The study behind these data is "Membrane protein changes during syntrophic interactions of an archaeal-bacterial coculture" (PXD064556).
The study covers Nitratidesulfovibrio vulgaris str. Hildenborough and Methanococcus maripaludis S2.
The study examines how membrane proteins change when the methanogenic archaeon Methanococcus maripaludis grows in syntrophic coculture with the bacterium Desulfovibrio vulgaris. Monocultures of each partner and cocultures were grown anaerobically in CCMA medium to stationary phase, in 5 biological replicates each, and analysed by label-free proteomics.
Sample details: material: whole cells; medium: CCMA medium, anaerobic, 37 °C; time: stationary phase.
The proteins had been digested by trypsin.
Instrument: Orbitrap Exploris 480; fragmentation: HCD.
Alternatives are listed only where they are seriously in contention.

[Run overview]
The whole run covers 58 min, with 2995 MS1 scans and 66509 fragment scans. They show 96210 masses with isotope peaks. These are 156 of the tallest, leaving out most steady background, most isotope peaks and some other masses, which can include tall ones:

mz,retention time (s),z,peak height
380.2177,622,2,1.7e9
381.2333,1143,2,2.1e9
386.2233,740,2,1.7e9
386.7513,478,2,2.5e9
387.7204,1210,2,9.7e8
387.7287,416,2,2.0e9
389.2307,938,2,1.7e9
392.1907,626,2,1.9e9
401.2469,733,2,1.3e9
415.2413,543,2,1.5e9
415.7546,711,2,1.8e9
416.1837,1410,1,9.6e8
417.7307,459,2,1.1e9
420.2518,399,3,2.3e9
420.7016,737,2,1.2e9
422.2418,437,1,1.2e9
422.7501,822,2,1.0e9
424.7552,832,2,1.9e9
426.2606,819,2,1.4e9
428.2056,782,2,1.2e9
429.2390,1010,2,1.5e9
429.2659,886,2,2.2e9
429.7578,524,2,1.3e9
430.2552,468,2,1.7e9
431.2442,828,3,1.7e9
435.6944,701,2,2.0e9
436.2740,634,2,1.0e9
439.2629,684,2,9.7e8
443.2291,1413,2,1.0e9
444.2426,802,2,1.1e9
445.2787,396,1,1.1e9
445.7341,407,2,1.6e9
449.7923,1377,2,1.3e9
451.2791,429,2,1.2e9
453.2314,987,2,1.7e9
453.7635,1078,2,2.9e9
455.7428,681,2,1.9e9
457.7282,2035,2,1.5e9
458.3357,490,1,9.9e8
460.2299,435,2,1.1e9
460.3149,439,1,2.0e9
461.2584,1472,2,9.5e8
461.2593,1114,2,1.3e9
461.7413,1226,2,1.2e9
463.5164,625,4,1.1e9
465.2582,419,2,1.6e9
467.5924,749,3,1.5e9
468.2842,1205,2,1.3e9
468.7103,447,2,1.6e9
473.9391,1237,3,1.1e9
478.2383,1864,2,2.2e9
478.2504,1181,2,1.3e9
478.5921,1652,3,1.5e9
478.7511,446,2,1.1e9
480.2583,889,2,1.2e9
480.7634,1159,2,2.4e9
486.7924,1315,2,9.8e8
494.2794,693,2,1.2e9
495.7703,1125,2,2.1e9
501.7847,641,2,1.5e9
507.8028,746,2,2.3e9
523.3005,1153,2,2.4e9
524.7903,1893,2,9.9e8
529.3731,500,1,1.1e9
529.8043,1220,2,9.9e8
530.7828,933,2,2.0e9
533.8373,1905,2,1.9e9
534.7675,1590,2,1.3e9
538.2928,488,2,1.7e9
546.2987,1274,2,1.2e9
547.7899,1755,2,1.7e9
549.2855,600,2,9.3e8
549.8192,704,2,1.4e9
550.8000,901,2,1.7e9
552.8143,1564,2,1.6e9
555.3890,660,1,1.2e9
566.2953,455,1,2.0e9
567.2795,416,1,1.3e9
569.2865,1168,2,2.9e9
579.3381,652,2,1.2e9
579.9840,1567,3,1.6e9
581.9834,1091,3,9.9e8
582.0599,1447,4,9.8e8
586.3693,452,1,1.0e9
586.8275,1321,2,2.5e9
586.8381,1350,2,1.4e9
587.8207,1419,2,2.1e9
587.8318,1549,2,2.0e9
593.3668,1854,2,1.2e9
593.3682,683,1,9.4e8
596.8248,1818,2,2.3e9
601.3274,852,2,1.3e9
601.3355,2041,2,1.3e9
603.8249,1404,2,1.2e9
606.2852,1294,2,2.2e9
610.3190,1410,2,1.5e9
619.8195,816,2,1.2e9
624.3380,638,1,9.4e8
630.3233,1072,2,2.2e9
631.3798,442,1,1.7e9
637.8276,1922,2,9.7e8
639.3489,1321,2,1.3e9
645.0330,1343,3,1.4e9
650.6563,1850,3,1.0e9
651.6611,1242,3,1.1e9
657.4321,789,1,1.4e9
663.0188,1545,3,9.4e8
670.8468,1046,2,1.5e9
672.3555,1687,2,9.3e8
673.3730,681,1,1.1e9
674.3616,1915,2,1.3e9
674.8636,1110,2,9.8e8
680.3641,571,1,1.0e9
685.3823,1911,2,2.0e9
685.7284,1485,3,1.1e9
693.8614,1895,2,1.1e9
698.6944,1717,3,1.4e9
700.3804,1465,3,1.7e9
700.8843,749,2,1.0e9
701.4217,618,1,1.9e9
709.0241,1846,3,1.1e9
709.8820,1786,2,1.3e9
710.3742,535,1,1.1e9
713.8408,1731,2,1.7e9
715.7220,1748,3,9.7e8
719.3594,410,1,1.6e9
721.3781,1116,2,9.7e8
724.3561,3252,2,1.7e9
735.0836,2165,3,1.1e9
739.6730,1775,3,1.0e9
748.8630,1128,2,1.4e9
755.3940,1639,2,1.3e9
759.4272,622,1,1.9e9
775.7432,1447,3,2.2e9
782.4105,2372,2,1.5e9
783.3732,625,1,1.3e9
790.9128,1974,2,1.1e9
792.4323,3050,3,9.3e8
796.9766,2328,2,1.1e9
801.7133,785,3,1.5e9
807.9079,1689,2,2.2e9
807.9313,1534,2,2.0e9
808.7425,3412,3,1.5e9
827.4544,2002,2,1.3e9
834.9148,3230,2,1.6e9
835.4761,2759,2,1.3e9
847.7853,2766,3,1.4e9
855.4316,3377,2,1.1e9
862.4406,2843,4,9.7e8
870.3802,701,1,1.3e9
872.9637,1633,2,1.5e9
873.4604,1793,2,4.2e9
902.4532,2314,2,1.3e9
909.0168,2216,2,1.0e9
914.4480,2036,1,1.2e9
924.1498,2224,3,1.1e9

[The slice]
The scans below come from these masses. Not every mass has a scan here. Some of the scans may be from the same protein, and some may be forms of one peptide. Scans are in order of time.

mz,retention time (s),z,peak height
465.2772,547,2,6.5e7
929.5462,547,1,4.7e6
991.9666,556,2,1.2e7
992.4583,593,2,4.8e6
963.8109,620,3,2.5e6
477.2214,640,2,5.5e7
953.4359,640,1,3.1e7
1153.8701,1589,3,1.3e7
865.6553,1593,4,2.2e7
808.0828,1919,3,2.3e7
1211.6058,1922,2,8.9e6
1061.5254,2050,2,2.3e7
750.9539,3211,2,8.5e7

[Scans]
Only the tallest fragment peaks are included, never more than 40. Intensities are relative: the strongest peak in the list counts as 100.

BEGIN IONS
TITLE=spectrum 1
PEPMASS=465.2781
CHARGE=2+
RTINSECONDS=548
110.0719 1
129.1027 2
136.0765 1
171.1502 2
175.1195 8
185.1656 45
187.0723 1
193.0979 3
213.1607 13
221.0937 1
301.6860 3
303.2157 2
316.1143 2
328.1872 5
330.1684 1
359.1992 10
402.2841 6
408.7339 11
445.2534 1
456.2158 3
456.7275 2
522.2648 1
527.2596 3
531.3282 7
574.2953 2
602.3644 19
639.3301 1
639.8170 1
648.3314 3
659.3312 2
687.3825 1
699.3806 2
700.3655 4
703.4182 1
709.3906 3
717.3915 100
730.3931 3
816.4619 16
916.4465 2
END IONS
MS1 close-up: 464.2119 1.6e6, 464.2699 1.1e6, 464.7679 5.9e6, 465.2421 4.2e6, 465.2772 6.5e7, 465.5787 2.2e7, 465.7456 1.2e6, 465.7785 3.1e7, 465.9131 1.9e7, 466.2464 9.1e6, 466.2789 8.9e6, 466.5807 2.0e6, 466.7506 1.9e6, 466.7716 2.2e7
ID: LVDAEVKR - almost certain, 99%
Protein: ATP-dependent zinc metalloprotease FtsH (ftsH, Q72CK5, Nitratidesulfovibrio vulgaris)
Ion assignments:
175.1195  y1
303.2157  y2
402.2841  y3
531.3282  y4
602.3644  y5
301.6860  y5++
717.3915  y6
359.1992  y6++
816.4619  y7
408.7339  y7++
213.1607  b2
328.1872  b3
699.3806  y6-H2O
700.3655  y6-NH3
185.1656  a2
187.0723  int(DA)
316.1143  int(DAE)
Looks chimeric with: VGGKHNDLENVGR (3+, m/z 465.58): y4 445.2534, y5 574.2953, y6 687.3825, y8 916.4465

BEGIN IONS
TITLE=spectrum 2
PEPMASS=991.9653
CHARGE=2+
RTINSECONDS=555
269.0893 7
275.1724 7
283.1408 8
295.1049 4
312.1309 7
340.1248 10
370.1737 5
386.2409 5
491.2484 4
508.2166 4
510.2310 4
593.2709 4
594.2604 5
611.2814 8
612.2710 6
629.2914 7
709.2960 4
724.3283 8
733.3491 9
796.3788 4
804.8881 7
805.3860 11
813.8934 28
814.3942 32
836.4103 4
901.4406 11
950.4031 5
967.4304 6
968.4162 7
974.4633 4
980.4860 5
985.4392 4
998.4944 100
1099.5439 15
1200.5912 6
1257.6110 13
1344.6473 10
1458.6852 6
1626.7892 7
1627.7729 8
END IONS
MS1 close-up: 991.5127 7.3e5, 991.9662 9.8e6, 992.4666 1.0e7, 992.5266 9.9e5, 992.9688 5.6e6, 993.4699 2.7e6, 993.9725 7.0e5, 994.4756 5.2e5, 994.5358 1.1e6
ID: GNGGAPANSGTTPPAGNATDGAK - almost certain, 99%
Protein: ATP-dependent zinc metalloprotease FtsH (ftsH, Q72CK5, Nitratidesulfovibrio vulgaris)
Ion assignments:
275.1724  y3
491.2484  y5
733.3491  y8
901.4406  y10
998.4944  y11
1099.5439  y12
1200.5912  y13
1257.6110  y14
1344.6473  y15
1458.6852  y16
1626.7892  y18
813.8934  y18++
985.4392  b12
980.4860  y11-H2O
804.8881  y18-H2O++
805.3860  y18-NH3++
269.0893  b4-NH3
340.1248  b5-NH3
508.2166  b7-NH3
709.2960  b9-NH3
967.4304  b12-H2O
968.4162  b12-NH3
283.1408  int(PAN)
370.1737  int(PANS)
814.3942  y18++ isotope

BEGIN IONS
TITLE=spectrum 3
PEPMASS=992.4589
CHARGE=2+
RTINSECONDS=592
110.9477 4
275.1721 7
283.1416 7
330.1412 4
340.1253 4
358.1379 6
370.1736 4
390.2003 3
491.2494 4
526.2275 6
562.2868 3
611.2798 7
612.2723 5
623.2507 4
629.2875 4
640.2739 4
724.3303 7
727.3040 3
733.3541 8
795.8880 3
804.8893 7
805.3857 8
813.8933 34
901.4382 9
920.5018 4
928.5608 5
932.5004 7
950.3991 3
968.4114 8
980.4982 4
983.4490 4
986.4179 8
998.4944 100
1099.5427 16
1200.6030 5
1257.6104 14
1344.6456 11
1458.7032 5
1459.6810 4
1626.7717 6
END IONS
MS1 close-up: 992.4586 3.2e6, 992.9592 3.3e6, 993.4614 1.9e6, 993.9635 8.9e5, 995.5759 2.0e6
Against scan 2, the neutral mass is about 0.99 Da heavier. Recurring here: scan 2's y11, y12, y13, y14, y15, y16, y18 and y18++. Moved by the same mass: that scan's b12 to 986.4179.
ID: GN(deam)GGAPANSGTTPPAGNATDGAK - highly likely, 95%
Protein: ATP-dependent zinc metalloprotease FtsH (ftsH, Q72CK5, Nitratidesulfovibrio vulgaris)
Ion assignments:
275.1721  y3
390.2003  y4
491.2494  y5
562.2868  y6
733.3541  y8
901.4382  y10
998.4944  y11
1099.5427  y12
1200.6030  y13
1257.6104  y14
1344.6456  y15
1458.7032  y16
1626.7717  y18
813.8933  y18++
358.1379  b5
526.2275  b7
640.2739  b8
727.3040  b9
986.4179  b12
804.8893  y18-H2O++
805.3857  y18-NH3++
340.1253  b5-H2O
623.2507  b8-NH3
968.4114  b12-H2O
330.1412  a5
612.2723  a8
983.4490  prec-H2O++
283.1416  int(PAN)
370.1736  int(PANS)

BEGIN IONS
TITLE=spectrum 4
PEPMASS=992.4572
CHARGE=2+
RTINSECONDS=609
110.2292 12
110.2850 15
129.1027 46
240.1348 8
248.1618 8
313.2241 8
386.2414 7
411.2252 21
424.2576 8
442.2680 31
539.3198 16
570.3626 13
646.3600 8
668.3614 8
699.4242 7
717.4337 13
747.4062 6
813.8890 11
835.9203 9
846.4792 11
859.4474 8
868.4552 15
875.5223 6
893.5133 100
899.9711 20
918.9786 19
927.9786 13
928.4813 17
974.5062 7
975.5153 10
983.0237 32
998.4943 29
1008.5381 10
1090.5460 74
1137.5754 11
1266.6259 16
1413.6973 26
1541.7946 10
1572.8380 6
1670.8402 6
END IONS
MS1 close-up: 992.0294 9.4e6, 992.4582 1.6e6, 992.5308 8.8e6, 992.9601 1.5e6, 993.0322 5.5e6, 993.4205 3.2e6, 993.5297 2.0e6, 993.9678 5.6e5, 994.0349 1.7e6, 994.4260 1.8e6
ID: GN(deam)GGAPANSGTTPPAGNATDGAK - about even, 55%; anything else - about even, 45%
Protein: ATP-dependent zinc metalloprotease FtsH (ftsH, Q72CK5, Nitratidesulfovibrio vulgaris), if the peptide is right
Ion assignments:
998.4943  y11
813.8890  y18++
129.1027  y1-H2O

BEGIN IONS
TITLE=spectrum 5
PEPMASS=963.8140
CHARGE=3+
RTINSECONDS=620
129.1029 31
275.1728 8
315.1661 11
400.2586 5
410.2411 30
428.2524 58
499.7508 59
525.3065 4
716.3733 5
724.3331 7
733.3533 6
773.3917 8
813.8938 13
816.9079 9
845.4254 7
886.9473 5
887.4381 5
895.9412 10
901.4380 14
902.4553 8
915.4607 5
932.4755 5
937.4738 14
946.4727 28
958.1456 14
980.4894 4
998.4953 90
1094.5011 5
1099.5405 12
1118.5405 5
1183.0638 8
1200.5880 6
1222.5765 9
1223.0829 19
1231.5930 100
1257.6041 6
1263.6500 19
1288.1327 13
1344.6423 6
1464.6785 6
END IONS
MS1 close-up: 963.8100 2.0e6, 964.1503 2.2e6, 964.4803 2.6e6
Relative to scan 2, the neutral mass is about 906.50 Da heavier. Recurring here: scan 2's y8, y10, y11, y12, y13, y14, y15 and y18++.
ID: GEKLPPERGNGGAPANSGTTPPAGNATDGAK - highly likely, 90%
Protein: ATP-dependent zinc metalloprotease FtsH (ftsH, Q72CK5, Nitratidesulfovibrio vulgaris)
Ion assignments:
275.1728  y3
733.3533  y8
901.4380  y10
998.4953  y11
499.7508  y11++
1099.5405  y12
1200.5880  y13
1257.6041  y14
1344.6423  y15
813.8938  y18++
1183.0638  y26++
1231.5930  y27++
1288.1327  y28++
315.1661  b3
428.2524  b4
525.3065  b5
1263.6500  b13
716.3733  b15++
773.3917  b16++
816.9079  b17++
845.4254  b18++
895.9412  b19++
946.4727  b20++
129.1029  y1-H2O
980.4894  y11-H2O
1222.5765  y27-H2O++
1223.0829  y27-NH3++
410.2411  b4-H2O
886.9473  b19-H2O++
887.4381  b19-NH3++
937.4738  b20-H2O++
400.2586  a4
958.1456  prec-NH3+++

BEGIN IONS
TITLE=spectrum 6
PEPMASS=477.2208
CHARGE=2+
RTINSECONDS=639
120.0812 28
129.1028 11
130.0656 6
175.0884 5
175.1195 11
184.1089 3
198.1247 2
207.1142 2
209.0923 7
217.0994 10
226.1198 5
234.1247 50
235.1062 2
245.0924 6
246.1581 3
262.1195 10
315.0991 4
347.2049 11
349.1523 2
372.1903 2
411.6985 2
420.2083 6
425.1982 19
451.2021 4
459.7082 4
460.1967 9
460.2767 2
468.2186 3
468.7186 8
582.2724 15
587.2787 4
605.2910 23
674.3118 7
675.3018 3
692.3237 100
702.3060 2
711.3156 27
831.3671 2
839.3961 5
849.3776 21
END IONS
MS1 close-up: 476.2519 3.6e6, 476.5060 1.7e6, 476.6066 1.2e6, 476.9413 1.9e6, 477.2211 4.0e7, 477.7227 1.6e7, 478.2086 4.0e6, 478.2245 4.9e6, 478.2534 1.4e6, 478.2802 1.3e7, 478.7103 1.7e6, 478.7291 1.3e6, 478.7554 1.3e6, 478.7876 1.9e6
ID: NFSEETAR - almost certain, 99%
Protein: ATP-dependent zinc metalloprotease FtsH (ftsH, Q72CK5, Nitratidesulfovibrio vulgaris)
Ion assignments:
175.1195  y1
246.1581  y2
347.2049  y3
605.2910  y5
692.3237  y6
839.3961  y7
262.1195  b2
349.1523  b3
587.2787  y5-H2O
674.3118  y6-H2O
675.3018  y6-NH3
245.0924  b2-NH3
234.1247  a2
468.2186  prec-H2O++
207.1142  int(FS-CO)
217.0994  int(FS-H2O)
235.1062  int(FS)
120.0812  imm. F

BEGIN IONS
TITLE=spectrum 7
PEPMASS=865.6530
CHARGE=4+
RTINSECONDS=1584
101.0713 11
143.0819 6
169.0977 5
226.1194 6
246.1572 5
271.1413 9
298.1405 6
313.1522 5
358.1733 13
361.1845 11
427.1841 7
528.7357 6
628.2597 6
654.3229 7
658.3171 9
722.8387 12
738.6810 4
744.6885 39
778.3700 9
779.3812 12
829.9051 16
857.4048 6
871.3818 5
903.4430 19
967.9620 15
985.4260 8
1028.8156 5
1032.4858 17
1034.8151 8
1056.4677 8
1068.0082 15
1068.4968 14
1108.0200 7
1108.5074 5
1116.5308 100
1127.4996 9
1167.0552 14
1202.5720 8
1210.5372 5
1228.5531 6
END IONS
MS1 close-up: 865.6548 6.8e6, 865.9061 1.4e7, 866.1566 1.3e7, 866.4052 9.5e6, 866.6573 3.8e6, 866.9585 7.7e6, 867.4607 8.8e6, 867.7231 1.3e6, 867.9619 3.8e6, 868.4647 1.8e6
ID: AAQSPQASEDAATPAEEFTLEAEEPEKRDDRA - almost certain, 99%
Protein: ATP-dependent zinc metalloprotease FtsH (ftsH, Q72CK5, Nitratidesulfovibrio vulgaris)
Ion assignments:
246.1572  y2
361.1845  y3
658.3171  y11++
722.8387  y12++
779.3812  y13++
829.9051  y14++
903.4430  y15++
967.9620  y16++
1032.4858  y17++
1068.0082  y18++
1116.5308  y19++
744.6885  y19+++
1167.0552  y20++
778.3700  y20+++
1202.5720  y21++
1034.8151  y28+++
143.0819  b2
271.1413  b3
358.1733  b4
654.3229  b7
985.4260  b10
1056.4677  b11
1127.4996  b12
1228.5531  b13
1108.0200  y19-NH3++
1210.5372  b13-H2O
169.0977  int(PA)
226.1194  int(PQ)
298.1405  int(PAE)
313.1522  int(QSP)
427.1841  int(PAEE)
628.2597  int(PQASED)
101.0713  imm. Q

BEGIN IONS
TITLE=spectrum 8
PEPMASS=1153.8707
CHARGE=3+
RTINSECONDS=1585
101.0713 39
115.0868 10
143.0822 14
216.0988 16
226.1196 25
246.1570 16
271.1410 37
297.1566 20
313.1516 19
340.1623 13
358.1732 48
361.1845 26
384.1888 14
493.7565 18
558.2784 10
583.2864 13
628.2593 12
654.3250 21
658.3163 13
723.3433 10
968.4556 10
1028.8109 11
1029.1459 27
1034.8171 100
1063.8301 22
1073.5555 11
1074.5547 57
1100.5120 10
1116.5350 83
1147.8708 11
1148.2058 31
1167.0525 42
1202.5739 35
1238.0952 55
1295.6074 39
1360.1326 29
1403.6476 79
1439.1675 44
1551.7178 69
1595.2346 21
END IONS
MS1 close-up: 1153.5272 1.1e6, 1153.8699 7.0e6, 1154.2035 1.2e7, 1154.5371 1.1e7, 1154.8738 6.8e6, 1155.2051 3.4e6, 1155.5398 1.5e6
Same neutral mass as scan 7, in a different charge state and at about the same time. Shared peaks include that scan's b4, b7, y2, y3, y11++, y19++, y20++ and y21++.
ID: AAQSPQASEDAATPAEEFTLEAEEPEKRDDRA - almost certain, 99%
Protein: ATP-dependent zinc metalloprotease FtsH (ftsH, Q72CK5, Nitratidesulfovibrio vulgaris)
Ion assignments:
246.1570  y2
361.1845  y3
493.7565  y8++
558.2784  y9++
658.3163  y11++
1116.5350  y19++
1167.0525  y20++
1202.5739  y21++
1238.0952  y22++
1295.6074  y23++
1360.1326  y24++
1403.6476  y25++
1439.1675  y26++
1551.7178  y28++
1595.2346  y29++
1063.8301  y29+++
143.0822  b2
271.1410  b3
358.1732  b4
583.2864  b6
654.3250  b7
340.1623  b4-H2O
723.3433  b8-H2O
115.0868  a2
1147.8708  prec-H2O+++
1148.2058  prec-NH3+++
216.0988  int(QS)
226.1196  int(PQ)
297.1566  int(PQA)
313.1516  int(QSP)
384.1888  int(AQSP)
628.2593  int(PQASED)
101.0713  imm. Q

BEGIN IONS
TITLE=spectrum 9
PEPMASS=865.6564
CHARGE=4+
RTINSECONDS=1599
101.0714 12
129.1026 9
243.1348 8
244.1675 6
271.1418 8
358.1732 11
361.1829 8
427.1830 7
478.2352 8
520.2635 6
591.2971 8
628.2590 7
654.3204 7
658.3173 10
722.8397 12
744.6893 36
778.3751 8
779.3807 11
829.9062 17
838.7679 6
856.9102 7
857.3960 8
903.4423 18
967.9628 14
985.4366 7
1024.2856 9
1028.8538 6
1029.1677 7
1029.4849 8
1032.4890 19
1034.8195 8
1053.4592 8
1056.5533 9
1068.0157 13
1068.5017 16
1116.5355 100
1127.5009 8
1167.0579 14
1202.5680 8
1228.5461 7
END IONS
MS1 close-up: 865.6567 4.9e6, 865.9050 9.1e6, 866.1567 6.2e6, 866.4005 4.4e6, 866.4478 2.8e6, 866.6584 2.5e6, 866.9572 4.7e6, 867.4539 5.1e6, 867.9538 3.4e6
Same neutral mass as scan 8, at another charge and at about the same time. Recurring here: scan 8's b3, b4, b7, y3, y11++, y19++, y20++ and y21++.
ID: AAQSPQASEDAATPAEEFTLEAEEPEKRDDRA - almost certain, 99%
Protein: ATP-dependent zinc metalloprotease FtsH (ftsH, Q72CK5, Nitratidesulfovibrio vulgaris)
Ion assignments:
361.1829  y3
658.3173  y11++
722.8397  y12++
779.3807  y13++
829.9062  y14++
903.4423  y15++
967.9628  y16++
1032.4890  y17++
1068.0157  y18++
1116.5355  y19++
744.6893  y19+++
1167.0579  y20++
778.3751  y20+++
1202.5680  y21++
1034.8195  y28+++
271.1418  b3
358.1732  b4
654.3204  b7
985.4366  b10
1127.5009  b12
1228.5461  b13
243.1348  int(LE)
427.1830  int(PAEE)
628.2590  int(PQASED)
101.0714  imm. Q

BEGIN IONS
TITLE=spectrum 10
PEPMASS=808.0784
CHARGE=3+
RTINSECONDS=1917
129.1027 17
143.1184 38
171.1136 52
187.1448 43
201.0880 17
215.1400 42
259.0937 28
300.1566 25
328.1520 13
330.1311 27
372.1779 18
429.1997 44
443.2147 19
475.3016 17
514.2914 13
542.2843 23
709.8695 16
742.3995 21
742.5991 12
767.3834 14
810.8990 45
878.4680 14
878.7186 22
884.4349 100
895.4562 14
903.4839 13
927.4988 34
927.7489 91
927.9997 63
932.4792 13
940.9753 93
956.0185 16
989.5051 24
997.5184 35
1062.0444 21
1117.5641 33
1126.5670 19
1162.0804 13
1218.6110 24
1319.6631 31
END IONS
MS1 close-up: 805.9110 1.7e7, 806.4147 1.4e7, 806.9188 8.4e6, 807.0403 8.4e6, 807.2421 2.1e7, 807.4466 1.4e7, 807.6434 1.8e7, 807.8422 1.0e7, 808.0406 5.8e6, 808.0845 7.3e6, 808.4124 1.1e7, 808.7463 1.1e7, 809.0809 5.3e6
ID: VAEEIIFSDVTTGAGNDIDRATK - almost certain, 99%
Protein: ATP-dependent zinc metalloprotease FtsH (ftsH, Q72CK5, Nitratidesulfovibrio vulgaris)
Ion assignments:
475.3016  y4
932.4792  y8
989.5051  y9
1117.5641  y11
1218.6110  y12
1319.6631  y13
709.8695  y14++
767.3834  y15++
810.8990  y16++
884.4349  y17++
940.9753  y18++
997.5184  y19++
1062.0444  y20++
1126.5670  y21++
1162.0804  y22++
171.1136  b2
300.1566  b3
429.1997  b4
542.2843  b5
129.1027  y1-H2O
143.1184  a2
514.2914  a5
201.0880  int(AE)
259.0937  int(EE)
330.1311  int(AEE)
372.1779  int(EEI)
443.2147  int(AEEI)

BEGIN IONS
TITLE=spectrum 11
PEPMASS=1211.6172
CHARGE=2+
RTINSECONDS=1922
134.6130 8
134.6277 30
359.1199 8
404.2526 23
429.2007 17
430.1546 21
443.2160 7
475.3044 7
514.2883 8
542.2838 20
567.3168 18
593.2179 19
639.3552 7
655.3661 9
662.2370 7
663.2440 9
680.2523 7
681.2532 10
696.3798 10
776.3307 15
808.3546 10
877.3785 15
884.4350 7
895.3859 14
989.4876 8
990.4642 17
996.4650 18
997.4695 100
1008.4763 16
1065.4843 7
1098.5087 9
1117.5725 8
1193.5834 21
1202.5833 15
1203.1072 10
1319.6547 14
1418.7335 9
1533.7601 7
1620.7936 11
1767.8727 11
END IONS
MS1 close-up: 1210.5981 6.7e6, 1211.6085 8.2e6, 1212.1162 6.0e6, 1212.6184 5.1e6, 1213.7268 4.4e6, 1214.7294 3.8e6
The same neutral mass as scan 10, in a different charge state and at about the same time. Shared peaks include scan 10's b4, b5, y4, y9, y11, y13 and y17++.
ID: VAEEIIFSDVTTGAGNDIDRATK - highly likely, 90%
Protein: ATP-dependent zinc metalloprotease FtsH (ftsH, Q72CK5, Nitratidesulfovibrio vulgaris)
Ion assignments:
475.3044  y4
989.4876  y9
1117.5725  y11
1319.6547  y13
1418.7335  y14
1533.7601  y15
1620.7936  y16
1767.8727  y17
884.4350  y17++
429.2007  b4
542.2838  b5
655.3661  b6
514.2883  a5
1202.5833  prec-H2O++
1203.1072  prec-NH3++
443.2160  int(AEEI)

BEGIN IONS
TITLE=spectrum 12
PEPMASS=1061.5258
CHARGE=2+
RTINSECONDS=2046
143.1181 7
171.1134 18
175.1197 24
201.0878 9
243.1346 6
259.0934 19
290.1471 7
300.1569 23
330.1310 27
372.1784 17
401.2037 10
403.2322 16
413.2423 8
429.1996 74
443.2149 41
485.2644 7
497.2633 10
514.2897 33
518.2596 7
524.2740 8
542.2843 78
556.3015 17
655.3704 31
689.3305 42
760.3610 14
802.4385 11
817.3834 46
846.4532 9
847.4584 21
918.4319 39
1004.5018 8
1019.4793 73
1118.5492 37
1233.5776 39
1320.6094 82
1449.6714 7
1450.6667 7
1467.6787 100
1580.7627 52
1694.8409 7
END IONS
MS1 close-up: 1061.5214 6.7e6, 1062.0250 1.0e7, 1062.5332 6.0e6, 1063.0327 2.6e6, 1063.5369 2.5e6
Compared with scan 10, this peptide measures about 300.18 Da lighter. Recurring here: scan 10's b2, b3, b4 and b5. Shifted by that mass: that scan's y4 to 175.1197 (y1 here), y9 to 689.3305 (y6 here), y11 to 817.3834 (y8 here), y12 to 918.4319 (y9 here), y13 to 1019.4793 (y10 here).
ID: VAEEIIFSDVTTGAGNDIDR - almost certain, 99%
Protein: ATP-dependent zinc metalloprotease FtsH (ftsH, Q72CK5, Nitratidesulfovibrio vulgaris)
Ion assignments:
175.1197  y1
290.1471  y2
403.2322  y3
518.2596  y4
689.3305  y6
760.3610  y7
817.3834  y8
918.4319  y9
1019.4793  y10
1118.5492  y11
1233.5776  y12
1320.6094  y13
1467.6787  y14
1580.7627  y15
171.1134  b2
300.1569  b3
429.1996  b4
542.2843  b5
655.3704  b6
802.4385  b7
1004.5018  b9
1449.6714  y14-H2O
524.2740  b5-H2O
143.1181  a2
401.2037  a4
514.2897  a5
201.0878  int(AE)
243.1346  int(EI)
259.0934  int(EE)
330.1310  int(AEE)
372.1784  int(EEI)
443.2149  int(AEEI)
485.2644  int(EEII)
1450.6667  y14-H2O isotope

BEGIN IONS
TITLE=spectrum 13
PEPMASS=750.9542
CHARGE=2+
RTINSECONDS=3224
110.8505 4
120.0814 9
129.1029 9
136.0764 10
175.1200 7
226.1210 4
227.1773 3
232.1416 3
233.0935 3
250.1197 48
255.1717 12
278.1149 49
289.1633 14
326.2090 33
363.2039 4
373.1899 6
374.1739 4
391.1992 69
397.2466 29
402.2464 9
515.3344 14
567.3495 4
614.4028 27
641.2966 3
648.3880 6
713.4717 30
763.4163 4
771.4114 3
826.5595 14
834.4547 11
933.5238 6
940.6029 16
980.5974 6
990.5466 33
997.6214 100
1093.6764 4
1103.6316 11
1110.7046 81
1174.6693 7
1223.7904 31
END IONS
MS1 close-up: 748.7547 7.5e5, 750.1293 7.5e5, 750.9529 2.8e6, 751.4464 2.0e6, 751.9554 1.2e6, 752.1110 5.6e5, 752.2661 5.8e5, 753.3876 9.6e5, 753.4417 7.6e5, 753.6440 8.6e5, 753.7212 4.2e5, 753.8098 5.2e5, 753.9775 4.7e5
ID: NYLLGNLVVLLGGR - almost certain, 99%
Protein: ATP-dependent zinc metalloprotease FtsH (ftsH, Q72CK5, Nitratidesulfovibrio vulgaris)
Ion assignments:
175.1200  y1
232.1416  y2
289.1633  y3
402.2464  y4
515.3344  y5
614.4028  y6
713.4717  y7
826.5595  y8
940.6029  y9
997.6214  y10
1110.7046  y11
1223.7904  y12
278.1149  b2
391.1992  b3
980.5974  y10-NH3
1093.6764  y11-NH3
373.1899  b3-H2O
374.1739  b3-NH3
771.4114  b7-NH3
250.1197  a2
363.2039  a3
227.1773  int(LL)
136.0764  imm. Y

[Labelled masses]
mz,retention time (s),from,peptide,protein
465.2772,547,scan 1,LVDAEVKR,ftsH
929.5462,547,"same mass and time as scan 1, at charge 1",LVDAEVKR,ftsH
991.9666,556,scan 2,GNGGAPANSGTTPPAGNATDGAK,ftsH
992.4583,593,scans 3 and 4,GN(deam)GGAPANSGTTPPAGNATDGAK,ftsH
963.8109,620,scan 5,GEKLPPERGNGGAPANSGTTPPAGNATDGAK,ftsH
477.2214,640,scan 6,NFSEETAR,ftsH
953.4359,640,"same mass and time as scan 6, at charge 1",NFSEETAR,ftsH
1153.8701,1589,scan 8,AAQSPQASEDAATPAEEFTLEAEEPEKRDDRA,ftsH
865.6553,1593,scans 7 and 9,AAQSPQASEDAATPAEEFTLEAEEPEKRDDRA,ftsH
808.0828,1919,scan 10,VAEEIIFSDVTTGAGNDIDRATK,ftsH
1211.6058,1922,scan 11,VAEEIIFSDVTTGAGNDIDRATK,ftsH
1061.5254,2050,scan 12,VAEEIIFSDVTTGAGNDIDR,ftsH
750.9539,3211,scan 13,NYLLGNLVVLLGGR,ftsH

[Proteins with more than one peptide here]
- Scans 1, 2, 3, 5, 6, 7, 8, 9, 10, 11, 12 and 13: 8 peptides of ATP-dependent zinc metalloprotease FtsH (ftsH, Q72CK5, Nitratidesulfovibrio vulgaris). These scans cover residues 461-497, 535-550 and 594-656 of its 656 residues. Scan 4 may belong here too.